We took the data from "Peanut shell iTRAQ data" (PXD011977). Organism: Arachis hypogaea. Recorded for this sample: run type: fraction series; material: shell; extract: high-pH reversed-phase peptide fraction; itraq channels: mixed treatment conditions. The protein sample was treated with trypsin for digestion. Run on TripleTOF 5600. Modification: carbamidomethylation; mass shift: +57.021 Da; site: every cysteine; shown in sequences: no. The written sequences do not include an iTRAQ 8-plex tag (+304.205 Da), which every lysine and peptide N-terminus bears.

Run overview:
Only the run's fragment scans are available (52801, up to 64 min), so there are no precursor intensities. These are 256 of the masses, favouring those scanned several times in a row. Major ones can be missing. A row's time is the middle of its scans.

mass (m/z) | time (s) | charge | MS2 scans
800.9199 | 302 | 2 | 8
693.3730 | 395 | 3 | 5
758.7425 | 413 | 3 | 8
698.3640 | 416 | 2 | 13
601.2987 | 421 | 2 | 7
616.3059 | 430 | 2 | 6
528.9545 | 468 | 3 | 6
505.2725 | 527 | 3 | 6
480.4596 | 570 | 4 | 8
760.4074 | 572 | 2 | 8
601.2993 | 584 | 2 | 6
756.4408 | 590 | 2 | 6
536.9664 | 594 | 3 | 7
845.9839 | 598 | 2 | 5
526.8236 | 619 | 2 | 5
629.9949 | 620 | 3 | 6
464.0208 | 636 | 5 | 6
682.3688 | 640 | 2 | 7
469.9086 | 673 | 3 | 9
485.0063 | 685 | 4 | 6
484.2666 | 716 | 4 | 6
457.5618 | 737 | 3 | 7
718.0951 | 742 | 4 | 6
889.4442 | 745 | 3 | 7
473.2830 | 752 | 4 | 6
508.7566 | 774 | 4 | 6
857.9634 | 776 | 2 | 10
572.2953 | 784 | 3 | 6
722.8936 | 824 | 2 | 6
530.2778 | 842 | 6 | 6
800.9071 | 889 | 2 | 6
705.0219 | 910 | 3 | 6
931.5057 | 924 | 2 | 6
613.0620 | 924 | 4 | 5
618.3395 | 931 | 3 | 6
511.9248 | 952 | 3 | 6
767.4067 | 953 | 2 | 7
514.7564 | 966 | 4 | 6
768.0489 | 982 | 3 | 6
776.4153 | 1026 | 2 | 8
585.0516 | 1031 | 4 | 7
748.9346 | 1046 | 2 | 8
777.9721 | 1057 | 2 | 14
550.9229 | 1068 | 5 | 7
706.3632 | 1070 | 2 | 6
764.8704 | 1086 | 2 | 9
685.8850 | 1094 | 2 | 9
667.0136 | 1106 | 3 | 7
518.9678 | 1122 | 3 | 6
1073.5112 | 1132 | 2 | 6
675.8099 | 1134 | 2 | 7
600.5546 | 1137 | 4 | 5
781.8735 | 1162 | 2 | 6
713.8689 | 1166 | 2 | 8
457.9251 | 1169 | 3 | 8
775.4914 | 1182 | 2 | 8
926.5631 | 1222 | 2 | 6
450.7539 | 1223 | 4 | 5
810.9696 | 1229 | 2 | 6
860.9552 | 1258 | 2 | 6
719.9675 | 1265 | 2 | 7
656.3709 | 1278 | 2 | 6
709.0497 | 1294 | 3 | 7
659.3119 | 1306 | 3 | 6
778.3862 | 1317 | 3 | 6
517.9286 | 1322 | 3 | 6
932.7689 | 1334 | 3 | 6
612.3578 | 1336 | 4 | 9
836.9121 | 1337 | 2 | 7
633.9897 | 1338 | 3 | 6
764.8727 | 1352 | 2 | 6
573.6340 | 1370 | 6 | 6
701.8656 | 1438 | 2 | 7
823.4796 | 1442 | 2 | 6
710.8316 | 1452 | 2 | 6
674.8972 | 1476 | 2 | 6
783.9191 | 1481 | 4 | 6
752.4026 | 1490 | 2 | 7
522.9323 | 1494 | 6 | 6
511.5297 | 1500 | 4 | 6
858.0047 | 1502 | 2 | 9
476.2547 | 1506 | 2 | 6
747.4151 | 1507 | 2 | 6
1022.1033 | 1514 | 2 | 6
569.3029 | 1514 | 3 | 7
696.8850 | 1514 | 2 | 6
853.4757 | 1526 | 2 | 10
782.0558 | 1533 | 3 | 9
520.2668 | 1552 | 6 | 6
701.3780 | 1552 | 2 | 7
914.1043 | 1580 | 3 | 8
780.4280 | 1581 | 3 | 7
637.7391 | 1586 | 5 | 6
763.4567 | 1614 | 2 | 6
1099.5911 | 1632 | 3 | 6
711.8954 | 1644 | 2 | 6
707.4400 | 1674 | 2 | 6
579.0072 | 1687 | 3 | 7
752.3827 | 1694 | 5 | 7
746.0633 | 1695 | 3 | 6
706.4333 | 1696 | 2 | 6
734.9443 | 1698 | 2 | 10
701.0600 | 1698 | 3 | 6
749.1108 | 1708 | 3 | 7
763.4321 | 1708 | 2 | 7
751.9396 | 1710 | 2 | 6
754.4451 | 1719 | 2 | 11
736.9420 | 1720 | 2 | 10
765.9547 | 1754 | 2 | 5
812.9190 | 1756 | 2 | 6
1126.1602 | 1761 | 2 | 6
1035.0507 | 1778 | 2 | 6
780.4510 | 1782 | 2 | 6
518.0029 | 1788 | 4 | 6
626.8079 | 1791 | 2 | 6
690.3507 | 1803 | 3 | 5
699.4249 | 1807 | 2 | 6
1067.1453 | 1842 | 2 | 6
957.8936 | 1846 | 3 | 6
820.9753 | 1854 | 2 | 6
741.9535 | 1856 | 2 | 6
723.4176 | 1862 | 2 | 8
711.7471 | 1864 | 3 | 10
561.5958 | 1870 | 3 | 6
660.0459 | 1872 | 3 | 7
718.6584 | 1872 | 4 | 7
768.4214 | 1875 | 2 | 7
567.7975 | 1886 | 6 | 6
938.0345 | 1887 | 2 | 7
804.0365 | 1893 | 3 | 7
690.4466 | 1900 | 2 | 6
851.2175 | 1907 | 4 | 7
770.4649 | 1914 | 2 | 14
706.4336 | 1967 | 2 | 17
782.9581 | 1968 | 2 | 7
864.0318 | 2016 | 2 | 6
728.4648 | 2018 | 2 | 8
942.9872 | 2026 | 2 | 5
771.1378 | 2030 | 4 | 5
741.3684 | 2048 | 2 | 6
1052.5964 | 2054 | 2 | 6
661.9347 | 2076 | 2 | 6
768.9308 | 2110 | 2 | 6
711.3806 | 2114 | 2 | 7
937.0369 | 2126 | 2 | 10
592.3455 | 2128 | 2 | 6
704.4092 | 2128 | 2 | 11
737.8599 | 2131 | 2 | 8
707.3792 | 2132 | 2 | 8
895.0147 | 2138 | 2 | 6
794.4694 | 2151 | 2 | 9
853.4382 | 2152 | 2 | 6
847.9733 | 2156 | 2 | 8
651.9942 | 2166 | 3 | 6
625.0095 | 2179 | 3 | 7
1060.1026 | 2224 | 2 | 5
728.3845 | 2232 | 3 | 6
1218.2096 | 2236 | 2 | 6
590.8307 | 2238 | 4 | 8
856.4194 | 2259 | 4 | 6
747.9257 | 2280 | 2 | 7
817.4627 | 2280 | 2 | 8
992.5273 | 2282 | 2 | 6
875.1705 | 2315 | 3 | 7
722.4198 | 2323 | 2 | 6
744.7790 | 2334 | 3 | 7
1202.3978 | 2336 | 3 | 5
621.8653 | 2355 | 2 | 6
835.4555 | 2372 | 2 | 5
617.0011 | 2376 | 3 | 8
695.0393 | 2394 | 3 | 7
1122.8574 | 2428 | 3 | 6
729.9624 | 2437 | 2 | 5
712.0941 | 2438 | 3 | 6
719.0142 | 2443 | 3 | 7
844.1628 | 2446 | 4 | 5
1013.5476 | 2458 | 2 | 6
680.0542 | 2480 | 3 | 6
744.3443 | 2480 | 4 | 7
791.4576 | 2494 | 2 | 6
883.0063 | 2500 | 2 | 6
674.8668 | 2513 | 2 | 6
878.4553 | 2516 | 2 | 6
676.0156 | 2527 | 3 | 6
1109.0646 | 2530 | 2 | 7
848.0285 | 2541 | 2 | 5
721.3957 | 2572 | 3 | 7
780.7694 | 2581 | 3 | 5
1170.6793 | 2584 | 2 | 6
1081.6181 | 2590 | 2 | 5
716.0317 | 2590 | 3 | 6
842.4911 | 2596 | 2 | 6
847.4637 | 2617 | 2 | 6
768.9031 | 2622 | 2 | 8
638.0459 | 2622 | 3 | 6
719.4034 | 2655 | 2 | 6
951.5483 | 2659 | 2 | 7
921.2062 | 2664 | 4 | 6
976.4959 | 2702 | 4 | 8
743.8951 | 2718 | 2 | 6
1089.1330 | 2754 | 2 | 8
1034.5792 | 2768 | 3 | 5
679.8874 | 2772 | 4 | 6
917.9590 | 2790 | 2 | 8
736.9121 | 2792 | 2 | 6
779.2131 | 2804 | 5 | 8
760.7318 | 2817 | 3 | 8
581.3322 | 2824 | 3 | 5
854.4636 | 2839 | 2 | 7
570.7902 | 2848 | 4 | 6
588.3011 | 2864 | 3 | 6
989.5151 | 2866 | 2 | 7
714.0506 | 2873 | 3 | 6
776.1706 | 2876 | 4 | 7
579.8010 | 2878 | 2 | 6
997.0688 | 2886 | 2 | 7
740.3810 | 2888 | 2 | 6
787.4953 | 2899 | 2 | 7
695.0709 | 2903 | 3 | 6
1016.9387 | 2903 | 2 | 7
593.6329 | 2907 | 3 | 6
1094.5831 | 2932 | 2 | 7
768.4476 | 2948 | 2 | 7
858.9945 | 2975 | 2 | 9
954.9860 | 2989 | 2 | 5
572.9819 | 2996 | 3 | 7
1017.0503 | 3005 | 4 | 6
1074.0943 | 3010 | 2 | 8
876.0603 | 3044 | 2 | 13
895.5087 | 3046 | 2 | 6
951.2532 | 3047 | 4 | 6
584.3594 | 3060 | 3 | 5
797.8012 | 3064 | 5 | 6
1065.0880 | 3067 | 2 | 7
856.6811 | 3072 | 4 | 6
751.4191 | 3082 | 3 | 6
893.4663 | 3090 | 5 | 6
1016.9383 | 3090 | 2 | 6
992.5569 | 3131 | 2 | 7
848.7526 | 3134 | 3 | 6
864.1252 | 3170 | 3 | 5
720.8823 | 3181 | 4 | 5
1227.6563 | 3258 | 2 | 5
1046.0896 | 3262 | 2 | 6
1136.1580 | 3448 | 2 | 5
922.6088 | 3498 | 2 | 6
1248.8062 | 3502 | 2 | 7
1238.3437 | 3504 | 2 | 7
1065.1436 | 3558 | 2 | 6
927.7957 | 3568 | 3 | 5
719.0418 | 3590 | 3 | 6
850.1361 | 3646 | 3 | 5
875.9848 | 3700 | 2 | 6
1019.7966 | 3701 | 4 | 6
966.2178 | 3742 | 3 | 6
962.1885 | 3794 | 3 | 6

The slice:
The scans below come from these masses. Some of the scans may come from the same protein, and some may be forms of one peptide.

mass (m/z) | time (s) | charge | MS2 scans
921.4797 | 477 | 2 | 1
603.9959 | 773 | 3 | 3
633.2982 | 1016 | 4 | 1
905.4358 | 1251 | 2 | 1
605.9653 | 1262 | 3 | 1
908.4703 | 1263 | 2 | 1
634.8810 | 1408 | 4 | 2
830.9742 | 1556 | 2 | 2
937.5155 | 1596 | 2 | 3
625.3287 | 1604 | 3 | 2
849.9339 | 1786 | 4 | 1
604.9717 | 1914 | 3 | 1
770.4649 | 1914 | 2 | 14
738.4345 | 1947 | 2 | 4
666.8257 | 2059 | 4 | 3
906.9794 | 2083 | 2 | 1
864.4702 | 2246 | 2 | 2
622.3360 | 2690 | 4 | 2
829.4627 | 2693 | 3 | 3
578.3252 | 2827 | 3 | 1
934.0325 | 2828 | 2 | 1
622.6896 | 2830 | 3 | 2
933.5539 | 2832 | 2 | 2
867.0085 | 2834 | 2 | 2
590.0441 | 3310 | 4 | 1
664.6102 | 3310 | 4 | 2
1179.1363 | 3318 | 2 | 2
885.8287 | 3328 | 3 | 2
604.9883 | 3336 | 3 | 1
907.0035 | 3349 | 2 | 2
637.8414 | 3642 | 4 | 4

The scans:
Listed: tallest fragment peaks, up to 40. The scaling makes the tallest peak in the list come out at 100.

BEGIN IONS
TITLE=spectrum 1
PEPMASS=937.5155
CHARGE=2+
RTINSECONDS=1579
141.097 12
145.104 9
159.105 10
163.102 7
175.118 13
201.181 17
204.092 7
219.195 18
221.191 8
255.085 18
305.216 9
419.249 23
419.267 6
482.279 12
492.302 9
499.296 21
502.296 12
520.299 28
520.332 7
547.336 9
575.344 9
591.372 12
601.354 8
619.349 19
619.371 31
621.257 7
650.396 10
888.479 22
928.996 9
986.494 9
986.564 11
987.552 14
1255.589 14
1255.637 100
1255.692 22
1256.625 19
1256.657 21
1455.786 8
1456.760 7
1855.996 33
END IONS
Candidate sequences:
  NTVPGDVSAMVPGGIR (0.90)
Source protein: Serine hydroxymethyltransferase (Ahy_A07g036655, A0A445CGM8)
Ion assignments:
175.12 y1 +R
499.30 y5
986.56 y10
1255.64 y13 +PGD
1455.79 y15 +TV
419.25 b1 +N
520.30 b2 +T
619.37 b3 +V
888.48 b6 +PGD
987.55 b7 +V
482.28 y5-NH3
502.30 b2-H2O
601.35 b3-H2O
492.30 a2
591.37 a3
929.00 p-NH3++

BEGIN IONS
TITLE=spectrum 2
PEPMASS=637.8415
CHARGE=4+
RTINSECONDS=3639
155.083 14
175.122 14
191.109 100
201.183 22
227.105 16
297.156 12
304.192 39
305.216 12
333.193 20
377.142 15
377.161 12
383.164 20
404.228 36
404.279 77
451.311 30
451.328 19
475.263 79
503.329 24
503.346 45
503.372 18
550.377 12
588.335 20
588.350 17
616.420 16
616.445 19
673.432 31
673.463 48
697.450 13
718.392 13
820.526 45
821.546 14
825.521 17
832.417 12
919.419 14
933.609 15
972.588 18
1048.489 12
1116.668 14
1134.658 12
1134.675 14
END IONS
Candidate sequences:
  VVLGFLNSLVGPESDELAAASR (0.99)
Source protein: Protein disulfide-isomerase (Ahy_B08g094091, A0A444Y833)
Ion assignments:
333.19 y3 +ASR
404.23 y4 +A
475.26 y5 +A
588.35 y6 +L
832.42 y8 +DE
1048.49 y10 +ES
404.28 b1 +V
503.35 b2 +V
616.45 b3 +L
673.46 b4 +G
820.53 b5 +F
933.61 b6 +L
1134.68 b8 +NS
1116.67 b8-H2O
155.08 int(GP)
227.11 int(PE)
305.22 whole tag

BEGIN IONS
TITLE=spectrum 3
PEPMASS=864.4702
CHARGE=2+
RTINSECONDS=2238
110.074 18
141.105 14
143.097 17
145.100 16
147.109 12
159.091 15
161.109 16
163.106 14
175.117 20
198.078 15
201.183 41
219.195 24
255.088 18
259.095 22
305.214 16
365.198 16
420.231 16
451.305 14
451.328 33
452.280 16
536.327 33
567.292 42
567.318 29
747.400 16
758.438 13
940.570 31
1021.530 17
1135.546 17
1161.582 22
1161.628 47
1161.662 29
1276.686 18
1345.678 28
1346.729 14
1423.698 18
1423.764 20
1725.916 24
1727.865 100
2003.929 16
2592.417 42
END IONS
Candidate sequences: no reliable match

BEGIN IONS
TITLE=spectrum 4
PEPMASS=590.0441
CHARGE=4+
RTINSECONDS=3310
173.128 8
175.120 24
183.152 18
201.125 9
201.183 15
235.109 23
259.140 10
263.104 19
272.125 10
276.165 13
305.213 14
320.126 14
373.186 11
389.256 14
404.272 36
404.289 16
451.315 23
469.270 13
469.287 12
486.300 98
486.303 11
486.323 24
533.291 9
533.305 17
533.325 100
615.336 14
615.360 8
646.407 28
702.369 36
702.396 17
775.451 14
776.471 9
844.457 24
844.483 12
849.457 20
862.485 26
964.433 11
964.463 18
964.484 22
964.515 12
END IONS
Candidate sequences:
  VEIESLFDGVDFSEPLTR (0.99)
Source protein: Luminal-binding protein (Ahy_B03g064609, A0A444ZZY1)
Ion assignments:
175.12 y1 +R
276.17 y2 +T
389.26 y3 +L
486.30 y4 +P
615.34 y5 +E
702.37 y6 +S
849.46 y7 +F
964.46 y8 +D
404.29 b1 +V
533.33 b2 +E
646.41 b3 +I
775.45 b4 +E
862.49 b5 +S
259.14 y2-NH3
469.27 y4-NH3
844.48 b5-H2O
173.13 int(SL-CO)
201.13 int(SL)
235.11 int(FS)
263.10 int(FD)
272.13 int(DGV)
320.13 int(FDG)
305.21 whole tag

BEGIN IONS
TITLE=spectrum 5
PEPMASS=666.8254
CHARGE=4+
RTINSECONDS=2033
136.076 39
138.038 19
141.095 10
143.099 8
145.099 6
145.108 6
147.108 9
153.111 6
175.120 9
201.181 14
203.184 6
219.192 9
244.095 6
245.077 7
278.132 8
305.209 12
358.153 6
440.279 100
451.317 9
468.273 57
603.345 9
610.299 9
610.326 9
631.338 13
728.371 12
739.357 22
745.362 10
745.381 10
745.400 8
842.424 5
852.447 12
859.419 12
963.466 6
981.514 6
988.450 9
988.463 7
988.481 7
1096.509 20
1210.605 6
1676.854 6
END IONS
Candidate sequences:
  YYGGNEYIDMAETLCQK picked at isotope +1 (0.80)
  YYGGNEYIDMAETLCQ[Deamidated]K (0.05)
Deamidation and a 13C precursor both add about 1 Da.
Source protein: Serine hydroxymethyltransferase (Ahy_A07g036655, A0A445CGM8)
Ion assignments, taking the likeliest candidate:
451.32 y1 +K
988.48 y14++
468.27 b1 +Y
631.34 b2 +Y
745.38 b4 +GG
859.42 b5 +N
988.46 b6 +E
440.28 a1
603.35 a2
136.08 immonium Y

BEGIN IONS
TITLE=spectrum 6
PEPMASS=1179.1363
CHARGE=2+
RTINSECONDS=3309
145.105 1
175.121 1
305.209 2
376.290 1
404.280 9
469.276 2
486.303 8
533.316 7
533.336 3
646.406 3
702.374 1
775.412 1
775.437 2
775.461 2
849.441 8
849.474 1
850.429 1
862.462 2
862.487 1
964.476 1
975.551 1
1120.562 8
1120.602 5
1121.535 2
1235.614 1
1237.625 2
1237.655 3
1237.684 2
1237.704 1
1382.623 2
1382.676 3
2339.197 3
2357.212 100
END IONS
The same neutral mass as scan 4, in a different charge state and at about the same time. Recurring here: that scan's b3, b4, b5, y1, y4, y6, y7 and y8.
Candidate sequences:
  VEIESLFDGVDFSEPLTR (0.99)
Source protein: Luminal-binding protein (Ahy_B03g064609, A0A444ZZY1)
Ion assignments:
175.12 y1 +R
486.30 y4 +PLT
702.37 y6 +SE
849.44 y7 +F
964.48 y8 +D
1120.56 y10 +GV
1235.61 y11 +D
1382.68 y12 +F
404.28 b1 +V
533.32 b2 +E
646.41 b3 +I
775.46 b4 +E
862.49 b5 +S
975.55 b6 +L
1237.66 b8 +FD
469.28 y4-NH3
376.29 a1
2357.21 p

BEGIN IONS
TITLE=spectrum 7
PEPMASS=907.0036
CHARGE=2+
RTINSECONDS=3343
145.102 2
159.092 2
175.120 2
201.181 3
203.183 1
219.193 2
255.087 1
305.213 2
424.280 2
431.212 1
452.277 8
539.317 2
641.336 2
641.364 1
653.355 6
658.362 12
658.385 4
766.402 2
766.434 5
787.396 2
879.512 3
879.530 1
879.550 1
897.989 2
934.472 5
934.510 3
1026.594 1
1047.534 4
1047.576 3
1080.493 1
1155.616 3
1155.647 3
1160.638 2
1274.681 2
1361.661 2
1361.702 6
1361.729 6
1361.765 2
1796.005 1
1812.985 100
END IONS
Candidate sequences:
  FSNLIFEPLWSR (0.99)
Source protein: Glucose-6-phosphate 1-dehydrogenase (Ahy_A04g017237, A0A445DAE4)
Ion assignments:
175.12 y1 +R
658.36 y5
787.40 y6 +E
934.47 y7 +F
1047.58 y8 +I
1160.64 y9 +L
1274.68 y10 +N
1361.73 y11 +S
452.28 b1 +F
539.32 b2 +S
653.36 b3 +N
766.43 b4 +L
879.53 b5 +I
1026.59 b6 +F
1155.65 b7 +E
431.21 y3-NH3
641.34 y5-NH3
424.28 a1
897.99 p-H2O++
1812.99 p
159.09 immonium W
305.21 whole tag

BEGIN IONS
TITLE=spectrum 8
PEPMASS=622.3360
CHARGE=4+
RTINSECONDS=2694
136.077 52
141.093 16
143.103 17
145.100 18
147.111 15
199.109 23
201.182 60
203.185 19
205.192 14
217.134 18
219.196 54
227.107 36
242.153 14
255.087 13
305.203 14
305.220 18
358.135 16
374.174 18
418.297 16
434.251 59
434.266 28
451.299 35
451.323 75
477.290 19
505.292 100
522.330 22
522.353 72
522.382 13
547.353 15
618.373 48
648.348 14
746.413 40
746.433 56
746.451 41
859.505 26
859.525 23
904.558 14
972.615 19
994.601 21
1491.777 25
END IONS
Candidate sequences:
  EALQLLQDNYPEFVAK (0.99)
Source protein: Patellin-3 (Ahy_A03g012295, A0A445DT01)
Ion assignments:
451.32 y1 +K
522.35 y2 +A
994.60 y6
434.25 b1 +E
505.29 b2 +A
618.37 b3 +L
746.43 b4 +Q
859.53 b5 +L
972.62 b6 +L
477.29 a2
358.14 int(QDN)
136.08 immonium Y

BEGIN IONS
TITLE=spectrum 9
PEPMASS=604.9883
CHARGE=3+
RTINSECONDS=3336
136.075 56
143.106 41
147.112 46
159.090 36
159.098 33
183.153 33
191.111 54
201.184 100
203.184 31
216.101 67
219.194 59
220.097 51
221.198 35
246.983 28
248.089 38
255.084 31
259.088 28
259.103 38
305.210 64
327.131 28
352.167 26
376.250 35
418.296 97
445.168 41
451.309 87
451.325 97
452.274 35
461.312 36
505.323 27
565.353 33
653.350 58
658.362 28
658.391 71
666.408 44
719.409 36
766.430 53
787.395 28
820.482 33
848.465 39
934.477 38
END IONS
Same neutral mass as scan 7, in a different charge state and at about the same time. Shared peaks include that scan's b1, b3, b4, y5, y6 and y7.
Candidate sequences:
  FSNLIFEPLWSR (0.99)
Source protein: Glucose-6-phosphate 1-dehydrogenase (Ahy_A04g017237, A0A445DAE4)
Ion assignments:
658.36 y5
787.40 y6 +E
934.48 y7 +F
452.27 b1 +F
653.35 b3 +SN
766.43 b4 +L
216.10 y3-NH3++
159.09 immonium W
305.21 whole tag

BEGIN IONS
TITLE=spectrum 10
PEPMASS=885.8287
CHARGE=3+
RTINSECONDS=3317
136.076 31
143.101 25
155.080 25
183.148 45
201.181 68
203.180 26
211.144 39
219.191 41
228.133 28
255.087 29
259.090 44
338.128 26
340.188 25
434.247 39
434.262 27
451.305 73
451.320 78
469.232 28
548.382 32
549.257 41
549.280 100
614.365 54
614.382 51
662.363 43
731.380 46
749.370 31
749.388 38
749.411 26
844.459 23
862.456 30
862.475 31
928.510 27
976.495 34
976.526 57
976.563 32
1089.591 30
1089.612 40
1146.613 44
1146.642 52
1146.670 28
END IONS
Candidate sequences:
  EDISINLGPLEELSNLYK (0.99)
Source protein: Urease accessory protein G (Ahy_B03g062090, A0A444ZT13)
Ion assignments:
451.32 y1 +K
614.38 y2 +Y
434.26 b1 +E
549.28 b2 +D
662.36 b3 +I
749.39 b4 +S
862.48 b5 +I
976.53 b6 +N
1089.61 b7 +L
1146.64 b8 +G
731.38 b4-H2O
844.46 b5-H2O
340.19 int(PLE)
469.23 int(PLEE)
136.08 immonium Y

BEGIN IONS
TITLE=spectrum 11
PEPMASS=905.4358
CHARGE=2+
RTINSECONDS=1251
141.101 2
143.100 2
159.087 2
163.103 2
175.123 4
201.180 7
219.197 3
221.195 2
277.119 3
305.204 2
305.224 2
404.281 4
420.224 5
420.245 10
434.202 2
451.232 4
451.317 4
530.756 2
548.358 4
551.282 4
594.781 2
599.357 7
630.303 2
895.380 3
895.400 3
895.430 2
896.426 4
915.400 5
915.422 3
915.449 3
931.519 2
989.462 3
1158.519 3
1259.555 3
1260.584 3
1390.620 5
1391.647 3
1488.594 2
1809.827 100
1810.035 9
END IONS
Candidate sequences:
  DMTQDSTFEFER (0.90)
Source protein: Large ribosomal subunit protein eL24-related N-terminal domain-containing protein (Ahy_B07g087383, A0A444YBX1)
Ion assignments:
451.23 y3 +FER
915.42 y7
1158.52 y9 +QD
1259.56 y10 +T
1390.62 y11 +M
420.25 b1 +D
551.28 b2 +M
895.40 b5 +TQD
434.20 y3-NH3
896.43 p-H2O++
1809.83 p

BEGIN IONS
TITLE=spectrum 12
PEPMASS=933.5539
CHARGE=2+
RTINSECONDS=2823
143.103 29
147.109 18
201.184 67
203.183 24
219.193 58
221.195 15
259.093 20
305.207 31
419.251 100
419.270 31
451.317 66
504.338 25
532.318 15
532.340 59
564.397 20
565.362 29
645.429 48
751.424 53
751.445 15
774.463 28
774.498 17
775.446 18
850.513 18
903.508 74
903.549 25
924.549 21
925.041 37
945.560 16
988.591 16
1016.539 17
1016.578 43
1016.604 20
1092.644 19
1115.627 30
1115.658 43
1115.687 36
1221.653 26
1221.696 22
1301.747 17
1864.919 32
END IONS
Candidate sequences:
  NILEEIVWNK (0.99)
Source protein: indole-3-glycerol-phosphate synthase (Ahy_B02g061400, A0A445AKZ4)
Ion assignments:
451.32 y1 +K
565.36 y2 +N
751.45 y3 +W
850.51 y4 +V
1092.64 y6 +EI
1221.70 y7 +E
419.25 b1 +N
532.34 b2 +I
645.43 b3 +L
774.46 b4 +E
903.51 b5 +E
1016.60 b6 +I
1115.66 b7 +V
1301.75 b8 +W
504.34 a2
924.55 p-H2O++
925.04 p-NH3++
259.09 int(EE)

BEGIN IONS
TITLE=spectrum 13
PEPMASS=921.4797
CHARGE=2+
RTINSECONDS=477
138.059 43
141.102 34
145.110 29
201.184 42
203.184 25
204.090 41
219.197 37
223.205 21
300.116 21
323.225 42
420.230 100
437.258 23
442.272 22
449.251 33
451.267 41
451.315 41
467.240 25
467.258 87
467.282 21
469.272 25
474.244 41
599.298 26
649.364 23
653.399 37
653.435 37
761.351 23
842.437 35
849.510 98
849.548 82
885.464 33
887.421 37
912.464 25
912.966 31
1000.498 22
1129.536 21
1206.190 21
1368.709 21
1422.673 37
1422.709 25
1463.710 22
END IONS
Candidate sequences:
  N[Deamidated]GHVEIIANDQGNR (0.45)
Source protein: Luminal-binding protein (Ahy_B03g064609, A0A444ZZY1), if the peptide is right
Ion assignments:
474.24 y4
887.42 y8
1000.50 y9 +I
1422.71 y13
842.44 b5
1368.71 b10
912.46 p-H2O++
912.97 p-NH3++

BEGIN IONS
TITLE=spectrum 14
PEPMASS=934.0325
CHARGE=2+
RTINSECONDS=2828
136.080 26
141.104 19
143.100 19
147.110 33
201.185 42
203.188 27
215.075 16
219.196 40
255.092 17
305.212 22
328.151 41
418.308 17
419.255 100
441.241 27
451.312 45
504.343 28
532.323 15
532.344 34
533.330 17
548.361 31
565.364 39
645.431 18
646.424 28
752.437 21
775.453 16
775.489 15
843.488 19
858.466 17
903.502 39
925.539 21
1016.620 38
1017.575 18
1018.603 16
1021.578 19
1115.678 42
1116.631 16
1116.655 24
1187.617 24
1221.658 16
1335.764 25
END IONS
Candidate sequences:
  NILEEIVWN[Deamidated]K (0.25)
Source protein: indole-3-glycerol-phosphate synthase (Ahy_B02g061400, A0A445AKZ4), if the peptide is right
Ion assignments:
451.31 y1 +K
752.44 y3 +WN[Deamidated]
1335.76 y8
419.26 b1 +N
532.34 b2 +I
645.43 b3 +L
903.50 b5 +EE
1016.62 b6 +I
1115.68 b7 +V
504.34 a2
925.54 p-NH3++

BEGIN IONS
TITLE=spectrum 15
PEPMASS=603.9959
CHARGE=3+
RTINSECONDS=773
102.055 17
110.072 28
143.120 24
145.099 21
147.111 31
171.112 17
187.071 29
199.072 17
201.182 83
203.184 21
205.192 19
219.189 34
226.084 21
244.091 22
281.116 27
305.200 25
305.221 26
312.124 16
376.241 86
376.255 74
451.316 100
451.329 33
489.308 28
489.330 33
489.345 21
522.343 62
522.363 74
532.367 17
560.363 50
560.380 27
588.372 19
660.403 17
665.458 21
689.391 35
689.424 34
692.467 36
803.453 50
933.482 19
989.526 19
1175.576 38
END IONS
Candidate sequences:
  ALAENEGEGLAK (0.99)
Source protein: dihydrolipoyl dehydrogenase (Ahy_B01g055548, A0A445AWI7)
Ion assignments:
451.32 y1 +K
522.36 y2 +A
692.47 y4 +GL
376.26 b1 +A
489.33 b2 +L
560.36 b3 +A
689.42 b4 +E
803.45 b5 +N
989.53 b7 +EG
1175.58 b9 +EG
532.37 a3
226.08 int(GEG-H2O)
244.09 int(GEG)
102.06 immonium E

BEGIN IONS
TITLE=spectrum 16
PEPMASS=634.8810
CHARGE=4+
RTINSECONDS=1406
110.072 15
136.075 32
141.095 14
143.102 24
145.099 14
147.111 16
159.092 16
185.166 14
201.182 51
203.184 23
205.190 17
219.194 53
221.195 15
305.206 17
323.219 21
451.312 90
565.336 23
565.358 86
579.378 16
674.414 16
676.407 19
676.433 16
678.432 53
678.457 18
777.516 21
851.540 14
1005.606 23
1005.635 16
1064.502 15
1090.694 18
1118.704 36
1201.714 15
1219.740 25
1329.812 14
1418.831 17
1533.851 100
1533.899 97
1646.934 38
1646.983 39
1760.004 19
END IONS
Candidate sequences:
  KGGPGITQADLLVINK (0.99)
Source protein: Urease accessory protein G (Ahy_B03g062090, A0A444ZT13)
Ion assignments:
451.31 y1 +K
565.36 y2 +N
678.46 y3 +I
777.52 y4 +V
851.54 b3 +KGG
1005.64 b5 +PG
1118.70 b6 +I
1219.74 b7 +T
674.41 b8++ +Q
1418.83 b9 +A
1533.90 b10 +D
1646.98 b11 +L
1329.81 b8-H2O

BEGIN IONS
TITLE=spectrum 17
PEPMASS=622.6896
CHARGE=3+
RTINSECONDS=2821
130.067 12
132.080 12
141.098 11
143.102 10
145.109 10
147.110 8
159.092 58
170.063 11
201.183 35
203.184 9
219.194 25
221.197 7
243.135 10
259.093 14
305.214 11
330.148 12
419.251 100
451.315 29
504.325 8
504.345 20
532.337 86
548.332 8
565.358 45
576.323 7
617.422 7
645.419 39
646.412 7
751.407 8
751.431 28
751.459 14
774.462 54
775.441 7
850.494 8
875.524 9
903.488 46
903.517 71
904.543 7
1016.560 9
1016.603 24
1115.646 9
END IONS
The same neutral mass as scan 12, at another charge and at about the same time. The peaks in common include that scan's b4, b5, b6, b7, y1, y2, y3 and y4.
Candidate sequences:
  NILEEIVWNK (0.99)
Source protein: indole-3-glycerol-phosphate synthase (Ahy_B02g061400, A0A445AKZ4)
Ion assignments:
451.32 y1 +K
565.36 y2 +N
751.43 y3 +W
850.49 y4 +V
419.25 b1 +N
532.34 b2 +I
645.42 b3 +L
774.46 b4 +E
903.52 b5 +E
1016.60 b6 +I
1115.65 b7 +V
548.33 y2-NH3
504.35 a2
617.42 a3
259.09 int(EE)
159.09 immonium W

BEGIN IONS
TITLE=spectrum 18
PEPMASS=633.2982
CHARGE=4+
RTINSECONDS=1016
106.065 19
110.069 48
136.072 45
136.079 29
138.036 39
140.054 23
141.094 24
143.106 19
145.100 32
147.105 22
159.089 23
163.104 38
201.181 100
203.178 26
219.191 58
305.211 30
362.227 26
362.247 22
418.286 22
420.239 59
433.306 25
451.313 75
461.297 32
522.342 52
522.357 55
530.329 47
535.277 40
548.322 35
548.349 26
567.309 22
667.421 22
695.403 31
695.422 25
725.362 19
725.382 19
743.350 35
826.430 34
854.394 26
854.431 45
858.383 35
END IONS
Candidate sequences:
  DFSAEM[Oxidation]QSDAYQSDIAK (0.90)
Source protein: Serine hydroxymethyltransferase (Ahy_A07g036655, A0A445CGM8)
Ion assignments:
451.31 y1 +K
522.36 y2 +A
420.24 b1 +D
567.31 b2 +F
725.38 b4 +SA
854.43 b5 +E
433.31 y1-H2O
826.43 a5
305.21 whole tag

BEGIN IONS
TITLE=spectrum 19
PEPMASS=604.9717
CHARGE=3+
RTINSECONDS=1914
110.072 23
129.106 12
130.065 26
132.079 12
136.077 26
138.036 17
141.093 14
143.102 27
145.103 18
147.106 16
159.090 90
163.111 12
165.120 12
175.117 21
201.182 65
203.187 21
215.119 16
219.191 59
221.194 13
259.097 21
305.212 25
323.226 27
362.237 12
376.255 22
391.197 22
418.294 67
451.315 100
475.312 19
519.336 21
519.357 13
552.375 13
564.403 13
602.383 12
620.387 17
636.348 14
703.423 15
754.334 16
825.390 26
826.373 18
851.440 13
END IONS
Candidate sequences:
  ITPSWVAFTDSER (0.99)
Source protein: Luminal-binding protein (Ahy_B03g064609, A0A444ZZY1)
Ion assignments:
175.12 y1 +R
391.20 y3 +SE
754.33 y6 +FTD
825.39 y7 +A
418.29 b1 +I
519.34 b2 +T
703.42 b4 +PS
159.09 immonium W
305.21 whole tag

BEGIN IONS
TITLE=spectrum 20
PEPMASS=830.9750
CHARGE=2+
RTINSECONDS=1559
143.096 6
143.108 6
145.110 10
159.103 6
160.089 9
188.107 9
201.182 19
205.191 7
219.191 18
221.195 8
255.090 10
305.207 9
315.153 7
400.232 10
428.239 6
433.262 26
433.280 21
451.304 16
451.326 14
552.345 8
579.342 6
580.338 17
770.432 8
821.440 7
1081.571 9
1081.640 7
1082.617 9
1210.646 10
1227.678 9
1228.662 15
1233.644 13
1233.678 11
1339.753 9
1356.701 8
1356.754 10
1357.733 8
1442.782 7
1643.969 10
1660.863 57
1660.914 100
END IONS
Candidate sequences:
  QFPTIGFDK (0.99)
Source protein: a variant or close relative of Serine hydroxymethyltransferase (Ahy_A07g036655, A0A445CGM8)
Ion assignments:
451.33 y1 +K
770.43 y4 +GFD
1081.64 y7 +PTI
433.28 b1 +Q
580.34 b2 +F
1210.65 b8
433.26 y5-H2O++
552.35 a2

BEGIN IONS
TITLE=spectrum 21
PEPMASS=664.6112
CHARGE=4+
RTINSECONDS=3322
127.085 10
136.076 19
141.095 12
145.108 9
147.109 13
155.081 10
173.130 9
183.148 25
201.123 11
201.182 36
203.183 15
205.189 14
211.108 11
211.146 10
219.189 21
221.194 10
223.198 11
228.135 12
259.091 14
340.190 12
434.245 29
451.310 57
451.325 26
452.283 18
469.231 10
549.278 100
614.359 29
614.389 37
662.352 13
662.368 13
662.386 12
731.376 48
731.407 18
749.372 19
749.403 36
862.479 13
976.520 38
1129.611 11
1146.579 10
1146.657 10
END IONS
The same neutral mass as scan 10, in a different charge state and at about the same time. Recurring here: that scan's b2, b3, b4, b5, b6, y1 and y2.
Candidate sequences:
  EDISINLGPLEELSNLYK (0.90)
Source protein: Urease accessory protein G (Ahy_B03g062090, A0A444ZT13)
Ion assignments:
451.33 y1 +K
614.39 y2 +Y
549.28 b2 +ED
662.37 b3 +I
749.40 b4 +S
862.48 b5 +I
976.52 b6 +N
731.38 b4-H2O
1129.61 b8-NH3
155.08 int(GP)
173.13 int(IS-CO)
183.15 int(PL-CO)
201.12 int(IS)
211.15 int(PL)
228.14 int(IN)
259.09 int(EE)
340.19 int(PLE)
469.23 int(PLEE)
136.08 immonium Y

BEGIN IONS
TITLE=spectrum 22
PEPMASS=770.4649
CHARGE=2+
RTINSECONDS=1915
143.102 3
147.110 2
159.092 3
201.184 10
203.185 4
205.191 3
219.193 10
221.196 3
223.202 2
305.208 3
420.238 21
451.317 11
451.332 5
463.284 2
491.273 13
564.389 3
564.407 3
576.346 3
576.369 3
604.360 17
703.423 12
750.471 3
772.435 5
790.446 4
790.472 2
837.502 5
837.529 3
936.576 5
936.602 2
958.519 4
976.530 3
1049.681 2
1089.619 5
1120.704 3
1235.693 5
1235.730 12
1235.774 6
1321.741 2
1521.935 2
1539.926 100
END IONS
Candidate sequences:
  DAIVSWIK (0.99)
Source protein: Protein disulfide-isomerase (Ahy_B08g094091, A0A444Y833)
Ion assignments:
451.32 y1 +K
564.41 y2 +I
750.47 y3 +W
837.50 y4 +S
936.58 y5 +V
1049.68 y6 +I
1120.70 y7 +A
420.24 b1 +D
491.27 b2 +A
604.36 b3 +I
703.42 b4 +V
790.47 b5 +S
976.53 b6 +W
1089.62 b7 +I
958.52 b6-H2O
463.28 a2
576.37 a3
1539.93 p
159.09 immonium W

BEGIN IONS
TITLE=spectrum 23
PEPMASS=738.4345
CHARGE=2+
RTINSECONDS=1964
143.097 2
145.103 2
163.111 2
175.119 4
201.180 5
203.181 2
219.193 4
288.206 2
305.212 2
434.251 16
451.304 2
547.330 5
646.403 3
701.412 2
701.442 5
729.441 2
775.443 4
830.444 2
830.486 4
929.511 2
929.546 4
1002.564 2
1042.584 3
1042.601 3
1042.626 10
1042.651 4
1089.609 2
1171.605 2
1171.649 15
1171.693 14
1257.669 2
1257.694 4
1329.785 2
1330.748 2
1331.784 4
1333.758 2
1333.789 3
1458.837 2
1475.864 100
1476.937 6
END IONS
Candidate sequences:
  ELVENLSVLR (0.99)
Source protein: Glucose-6-phosphate 1-dehydrogenase (Ahy_A04g017237, A0A445DAE4)
Ion assignments:
175.12 y1 +R
288.21 y2 +L
701.44 y6
830.49 y7 +E
929.55 y8 +V
1042.63 y9 +L
434.25 b1 +E
547.33 b2 +L
646.40 b3 +V
775.44 b4 +E
1002.56 b6 +NL
1089.61 b7 +S
1171.65 b8-NH3
729.44 p-H2O++
305.21 whole tag

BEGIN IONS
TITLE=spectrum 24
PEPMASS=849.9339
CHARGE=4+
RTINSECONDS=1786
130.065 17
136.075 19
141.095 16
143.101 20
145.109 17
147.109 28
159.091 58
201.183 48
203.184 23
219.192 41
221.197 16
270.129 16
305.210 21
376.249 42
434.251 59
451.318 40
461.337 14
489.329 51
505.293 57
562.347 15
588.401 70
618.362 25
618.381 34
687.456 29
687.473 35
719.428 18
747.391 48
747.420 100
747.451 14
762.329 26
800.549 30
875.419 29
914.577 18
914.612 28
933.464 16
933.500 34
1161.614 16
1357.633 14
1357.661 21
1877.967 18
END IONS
Candidate sequences:
  EALEWLDDNQTVEKEDYEEK picked at isotope +1 (0.65)
  EALEWLDDN[Deamidated]QTVEKEDYEEK (0.20)
  EALEWLDDNQ[Deamidated]TVEKEDYEEK (0.05)
Deamidation and a 13C precursor both add about 1 Da.
Source protein: Luminal-binding protein (Ahy_B03g064609, A0A444ZZY1)
Ion assignments, taking the likeliest candidate:
451.32 y1 +K
1877.97 y10
434.25 b1 +E
505.29 b2 +A
618.38 b3 +L
747.42 b4 +E
933.50 b5 +W
1161.61 b7 +LD
562.35 y2-H2O
719.43 a4
136.08 immonium Y
159.09 immonium W

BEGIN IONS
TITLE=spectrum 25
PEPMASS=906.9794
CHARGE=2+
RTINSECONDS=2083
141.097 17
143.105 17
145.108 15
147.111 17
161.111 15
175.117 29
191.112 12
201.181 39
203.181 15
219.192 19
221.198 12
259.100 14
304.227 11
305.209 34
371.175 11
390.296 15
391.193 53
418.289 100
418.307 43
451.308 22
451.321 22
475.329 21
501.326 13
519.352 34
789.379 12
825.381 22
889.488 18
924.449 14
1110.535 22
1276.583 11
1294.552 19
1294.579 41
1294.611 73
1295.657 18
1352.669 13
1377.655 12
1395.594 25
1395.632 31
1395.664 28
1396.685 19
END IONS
Same neutral mass as scan 19, at another charge, but 3 min later. The peaks in common include scan 19's b1, y1, y3 and y7.
Candidate sequences:
  ITPSWVAFTDSER (0.99)
Source protein: Luminal-binding protein (Ahy_B03g064609, A0A444ZZY1)
Ion assignments:
175.12 y1 +R
391.19 y3 +SE
825.38 y7
924.45 y8 +V
1110.54 y9 +W
1294.61 y11 +PS
1395.66 y12 +T
418.29 b1 +I
519.35 b2 +T
1276.58 y11-H2O
1377.66 y12-H2O
501.33 b2-H2O
390.30 a1
371.18 int(PSW)

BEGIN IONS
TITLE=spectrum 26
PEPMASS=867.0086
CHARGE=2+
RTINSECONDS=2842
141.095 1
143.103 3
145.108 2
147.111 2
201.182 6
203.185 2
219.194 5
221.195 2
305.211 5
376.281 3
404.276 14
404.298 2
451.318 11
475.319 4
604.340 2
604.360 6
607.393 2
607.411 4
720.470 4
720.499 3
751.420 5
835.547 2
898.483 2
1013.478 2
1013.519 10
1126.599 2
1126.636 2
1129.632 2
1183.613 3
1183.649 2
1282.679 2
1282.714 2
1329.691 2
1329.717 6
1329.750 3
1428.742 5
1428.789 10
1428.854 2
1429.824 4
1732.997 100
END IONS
Candidate sequences:
  VAEFFDLGVK (0.99)
Source protein: Serine hydroxymethyltransferase (Ahy_A07g036655, A0A445CGM8)
Ion assignments:
451.32 y1 +K
607.41 y3 +GV
720.50 y4 +L
1329.75 y9
404.28 b1 +V
475.32 b2 +A
604.36 b3 +E
751.42 b4 +F
898.48 b5 +F
1013.52 b6 +D
1126.60 b7 +L
1183.61 b8 +G
1282.71 b9 +V
376.28 a1
1733.00 p
305.21 whole tag

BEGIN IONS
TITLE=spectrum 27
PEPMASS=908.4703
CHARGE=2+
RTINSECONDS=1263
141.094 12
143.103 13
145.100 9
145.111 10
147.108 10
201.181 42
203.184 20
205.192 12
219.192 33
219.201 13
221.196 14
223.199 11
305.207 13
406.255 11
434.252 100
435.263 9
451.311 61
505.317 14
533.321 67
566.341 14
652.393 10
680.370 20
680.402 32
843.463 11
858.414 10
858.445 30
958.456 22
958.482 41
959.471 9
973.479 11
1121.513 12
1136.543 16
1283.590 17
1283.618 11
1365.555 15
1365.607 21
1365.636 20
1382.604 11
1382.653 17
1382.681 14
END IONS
Candidate sequences:
  EVFYDYEDK (0.99)
Source protein: Serine hydroxymethyltransferase (Ahy_A07g036655, A0A445CGM8)
Ion assignments:
451.31 y1 +K
566.34 y2 +D
858.45 y4 +YE
973.48 y5 +D
1136.54 y6 +Y
1283.62 y7 +F
1382.68 y8 +V
434.25 b1 +E
533.32 b2 +V
680.40 b3 +F
843.46 b4 +Y
958.48 b5 +D
1365.61 b8 +YED
1365.64 y8-NH3
406.26 a1
652.39 a3

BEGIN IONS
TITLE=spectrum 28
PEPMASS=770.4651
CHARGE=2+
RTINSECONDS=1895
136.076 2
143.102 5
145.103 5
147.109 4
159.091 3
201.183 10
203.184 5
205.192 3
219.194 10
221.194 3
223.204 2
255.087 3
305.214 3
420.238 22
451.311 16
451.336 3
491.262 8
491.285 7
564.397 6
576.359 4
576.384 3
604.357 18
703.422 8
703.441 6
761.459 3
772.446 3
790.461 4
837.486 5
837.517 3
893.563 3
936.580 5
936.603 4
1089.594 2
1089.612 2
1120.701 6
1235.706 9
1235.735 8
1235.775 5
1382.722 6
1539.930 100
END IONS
Same precursor as scan 22 and at about the same time. The peaks in common include scan 22's b4, b5, b7, y1, y2, y4, y5 and y7.
Candidate sequences:
  DAIVSWIK (0.99)
Source protein: Protein disulfide-isomerase (Ahy_B08g094091, A0A444Y833)
Ion assignments:
451.31 y1 +K
564.40 y2 +I
837.52 y4 +SW
936.58 y5 +V
1120.70 y7 +AI
420.24 b1 +D
491.29 b2 +A
604.36 b3 +I
703.42 b4 +V
790.46 b5 +S
1089.61 b7 +WI
772.45 b5-H2O
576.36 a3
761.46 p-H2O++
1539.93 p
159.09 immonium W

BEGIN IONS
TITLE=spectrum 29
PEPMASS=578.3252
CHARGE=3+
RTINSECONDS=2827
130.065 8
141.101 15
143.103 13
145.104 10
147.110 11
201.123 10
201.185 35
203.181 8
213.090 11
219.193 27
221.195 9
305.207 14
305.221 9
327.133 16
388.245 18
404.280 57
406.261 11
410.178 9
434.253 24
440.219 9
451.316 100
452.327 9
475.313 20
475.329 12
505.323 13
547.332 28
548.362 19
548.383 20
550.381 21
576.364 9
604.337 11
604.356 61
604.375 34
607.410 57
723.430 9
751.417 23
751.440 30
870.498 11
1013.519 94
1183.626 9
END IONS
The same neutral mass as scan 26, in a different charge state and at about the same time. Shared peaks include that scan's b1, b2, b3, b6, b8, y1 and y3.
Candidate sequences:
  VAEFFDLGVK (0.99)
Source protein: Serine hydroxymethyltransferase (Ahy_A07g036655, A0A445CGM8)
Ion assignments:
451.32 y1 +K
550.38 y2 +V
607.41 y3 +G
404.28 b1 +V
475.31 b2 +A
604.36 b3 +E
1013.52 b6 +FFD
1183.63 b8 +LG
576.36 a3

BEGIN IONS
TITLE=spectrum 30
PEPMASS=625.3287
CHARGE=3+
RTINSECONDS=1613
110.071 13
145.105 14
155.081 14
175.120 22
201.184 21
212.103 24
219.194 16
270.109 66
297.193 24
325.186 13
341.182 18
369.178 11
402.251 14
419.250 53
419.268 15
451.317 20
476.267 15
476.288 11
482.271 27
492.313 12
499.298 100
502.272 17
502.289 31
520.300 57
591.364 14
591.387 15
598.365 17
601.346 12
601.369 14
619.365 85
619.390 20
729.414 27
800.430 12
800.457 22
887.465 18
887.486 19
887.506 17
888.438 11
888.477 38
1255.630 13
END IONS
Same neutral mass as scan 1, at another charge. Recurring here: that scan's b1, b2, b3, b6, y1, y5 and y13.
Candidate sequences:
  NTVPGDVSAMVPGGIR (0.99)
Source protein: Serine hydroxymethyltransferase (Ahy_A07g036655, A0A445CGM8)
Ion assignments:
175.12 y1 +R
402.25 y4 +GGI
499.30 y5 +P
598.37 y6 +V
729.41 y7 +M
800.46 y8 +A
887.49 y9 +S
1255.63 y13
419.25 b1 +N
520.30 b2 +T
619.37 b3 +V
888.48 b6 +PGD
482.27 y5-NH3
502.29 b2-H2O
601.37 b3-H2O
492.31 a2
591.39 a3
155.08 int(PG)
212.10 int(PGG)
270.11 int(PGD)
325.19 int(PGGI)
369.18 int(VPGD)

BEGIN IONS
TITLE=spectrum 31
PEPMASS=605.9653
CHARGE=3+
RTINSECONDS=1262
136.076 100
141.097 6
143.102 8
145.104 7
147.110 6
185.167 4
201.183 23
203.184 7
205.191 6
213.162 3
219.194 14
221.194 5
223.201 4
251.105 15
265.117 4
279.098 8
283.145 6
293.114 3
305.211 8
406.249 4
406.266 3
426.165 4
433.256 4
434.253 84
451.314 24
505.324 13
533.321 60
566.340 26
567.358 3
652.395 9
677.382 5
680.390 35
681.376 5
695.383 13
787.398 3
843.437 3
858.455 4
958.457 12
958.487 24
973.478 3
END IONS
Same neutral mass as scan 27, in a different charge state and at about the same time. The peaks in common include that scan's b1, b2, b3, b5, y1, y2, y4 and y5.
Candidate sequences:
  EVFYDYEDK (0.99)
Source protein: Serine hydroxymethyltransferase (Ahy_A07g036655, A0A445CGM8)
Ion assignments:
451.31 y1 +K
566.34 y2 +D
695.38 y3 +E
858.46 y4 +Y
973.48 y5 +D
434.25 b1 +E
533.32 b2 +V
680.39 b3 +F
958.49 b5 +YD
677.38 y3-H2O
406.27 a1
505.32 a2
652.40 a3
265.12 int(YE-CO)
279.10 int(YD)
293.11 int(YE)
426.17 int(FYD)
136.08 immonium Y
305.21 whole tag

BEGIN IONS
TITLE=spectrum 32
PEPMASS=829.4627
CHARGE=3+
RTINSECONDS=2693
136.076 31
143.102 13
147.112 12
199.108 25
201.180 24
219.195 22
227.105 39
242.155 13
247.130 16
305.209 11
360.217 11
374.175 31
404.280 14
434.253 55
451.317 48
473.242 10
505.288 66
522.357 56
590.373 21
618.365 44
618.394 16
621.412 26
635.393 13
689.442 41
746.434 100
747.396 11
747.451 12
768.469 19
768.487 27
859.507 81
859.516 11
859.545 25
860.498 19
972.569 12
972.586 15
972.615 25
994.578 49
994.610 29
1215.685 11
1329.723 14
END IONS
Same neutral mass as scan 8, in a different charge state and at about the same time. Shared peaks include scan 8's b2, b3, b4, b5, b6, y1, y2 and y6.
Candidate sequences:
  EALQLLQDNYPEFVAK (0.99)
Source protein: Patellin-3 (Ahy_A03g012295, A0A445DT01)
Ion assignments:
451.32 y1 +K
522.36 y2 +A
621.41 y3 +V
768.49 y4 +F
994.58 y6 +PE
434.25 b1 +E
505.29 b2 +A
618.37 b3 +L
746.43 b4 +Q
859.52 b5 +L
972.62 b6 +L
1215.69 b8 +QD
1329.72 b9 +N
590.37 a3
136.08 immonium Y
305.21 whole tag

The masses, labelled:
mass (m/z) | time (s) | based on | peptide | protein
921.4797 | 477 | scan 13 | N[Deamidated]GHVEIIANDQGNR (only a guess) | Luminal-binding protein (A0A444ZZY1), if the peptide is right
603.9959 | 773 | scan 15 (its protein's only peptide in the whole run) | ALAENEGEGLAK | dihydrolipoyl dehydrogenase (A0A445AWI7) (rests on one peptide)
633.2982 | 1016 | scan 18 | DFSAEM[Oxidation]QSDAYQSDIAK | Serine hydroxymethyltransferase (A0A445CGM8)
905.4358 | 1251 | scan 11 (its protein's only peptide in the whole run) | DMTQDSTFEFER | Large ribosomal subunit protein eL24-related N-terminal domain-containing protein (A0A444YBX1) (rests on one peptide)
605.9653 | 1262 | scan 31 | EVFYDYEDK | Serine hydroxymethyltransferase (A0A445CGM8)
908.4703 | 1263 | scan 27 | EVFYDYEDK | Serine hydroxymethyltransferase (A0A445CGM8)
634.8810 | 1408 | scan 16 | KGGPGITQADLLVINK | Urease accessory protein G (A0A444ZT13)
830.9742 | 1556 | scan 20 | QFPTIGFDK | a variant or close relative of Serine hydroxymethyltransferase (A0A445CGM8)
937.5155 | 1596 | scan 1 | NTVPGDVSAMVPGGIR | Serine hydroxymethyltransferase (A0A445CGM8)
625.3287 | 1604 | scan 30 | NTVPGDVSAMVPGGIR | Serine hydroxymethyltransferase (A0A445CGM8)
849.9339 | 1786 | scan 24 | EALEWLDDNQTVEKEDYEEK picked at isotope +1 (uncertain) | Luminal-binding protein (A0A444ZZY1)
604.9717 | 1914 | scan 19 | ITPSWVAFTDSER | Luminal-binding protein (A0A444ZZY1)
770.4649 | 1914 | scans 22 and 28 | DAIVSWIK | Protein disulfide-isomerase (A0A444Y833)
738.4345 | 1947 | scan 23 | ELVENLSVLR | Glucose-6-phosphate 1-dehydrogenase (A0A445DAE4)
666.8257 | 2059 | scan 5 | YYGGNEYIDMAETLCQK picked at isotope +1 (uncertain) | Serine hydroxymethyltransferase (A0A445CGM8)
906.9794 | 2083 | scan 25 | ITPSWVAFTDSER | Luminal-binding protein (A0A444ZZY1)
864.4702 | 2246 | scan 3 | unknown | -
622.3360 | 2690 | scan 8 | EALQLLQDNYPEFVAK | Patellin-3 (A0A445DT01)
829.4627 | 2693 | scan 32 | EALQLLQDNYPEFVAK | Patellin-3 (A0A445DT01)
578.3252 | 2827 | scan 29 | VAEFFDLGVK | Serine hydroxymethyltransferase (A0A445CGM8)
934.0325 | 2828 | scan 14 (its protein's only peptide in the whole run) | NILEEIVWN[Deamidated]K (only a guess) | indole-3-glycerol-phosphate synthase (A0A445AKZ4), if the peptide is right (rests on one peptide)
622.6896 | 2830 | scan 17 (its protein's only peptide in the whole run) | NILEEIVWNK | indole-3-glycerol-phosphate synthase (A0A445AKZ4) (rests on one peptide)
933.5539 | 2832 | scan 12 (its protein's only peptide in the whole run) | NILEEIVWNK | indole-3-glycerol-phosphate synthase (A0A445AKZ4) (rests on one peptide)
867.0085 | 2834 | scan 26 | VAEFFDLGVK | Serine hydroxymethyltransferase (A0A445CGM8)
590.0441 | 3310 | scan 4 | VEIESLFDGVDFSEPLTR | Luminal-binding protein (A0A444ZZY1)
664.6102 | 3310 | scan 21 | EDISINLGPLEELSNLYK | Urease accessory protein G (A0A444ZT13)
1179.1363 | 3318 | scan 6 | VEIESLFDGVDFSEPLTR | Luminal-binding protein (A0A444ZZY1)
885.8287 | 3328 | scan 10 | EDISINLGPLEELSNLYK | Urease accessory protein G (A0A444ZT13)
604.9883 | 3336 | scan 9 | FSNLIFEPLWSR | Glucose-6-phosphate 1-dehydrogenase (A0A445DAE4)
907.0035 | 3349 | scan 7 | FSNLIFEPLWSR | Glucose-6-phosphate 1-dehydrogenase (A0A445DAE4)
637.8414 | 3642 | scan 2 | VVLGFLNSLVGPESDELAAASR | Protein disulfide-isomerase (A0A444Y833)

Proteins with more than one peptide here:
- Scans 1, 5, 18, 20, 26, 27, 29, 30 and 31: 6 peptides of Serine hydroxymethyltransferase (Ahy_A07g036655, A0A445CGM8) or of its close relatives.
- Scans 2, 22 and 28: 2 peptides of Protein disulfide-isomerase (Ahy_B08g094091, A0A444Y833). These scans cover residues 191-198 and 224-245 of its 586 residues.
- Scans 4, 6, 19, 24 and 25: 3 peptides of Luminal-binding protein (Ahy_B03g064609, A0A444ZZY1). These scans cover residues 68-80, 313-330 and 608-627 of its 668 residues. Scan 13 may belong here too.
- Scans 7, 9 and 23: 2 peptides of Glucose-6-phosphate 1-dehydrogenase (Ahy_A04g017237, A0A445DAE4). These scans cover residues 293-314 of its 603 residues.
- Scans 10, 16 and 21: 2 peptides of Urease accessory protein G (Ahy_B03g062090, A0A444ZT13). These scans cover residues 148-165 and 205-220 of its 278 residues.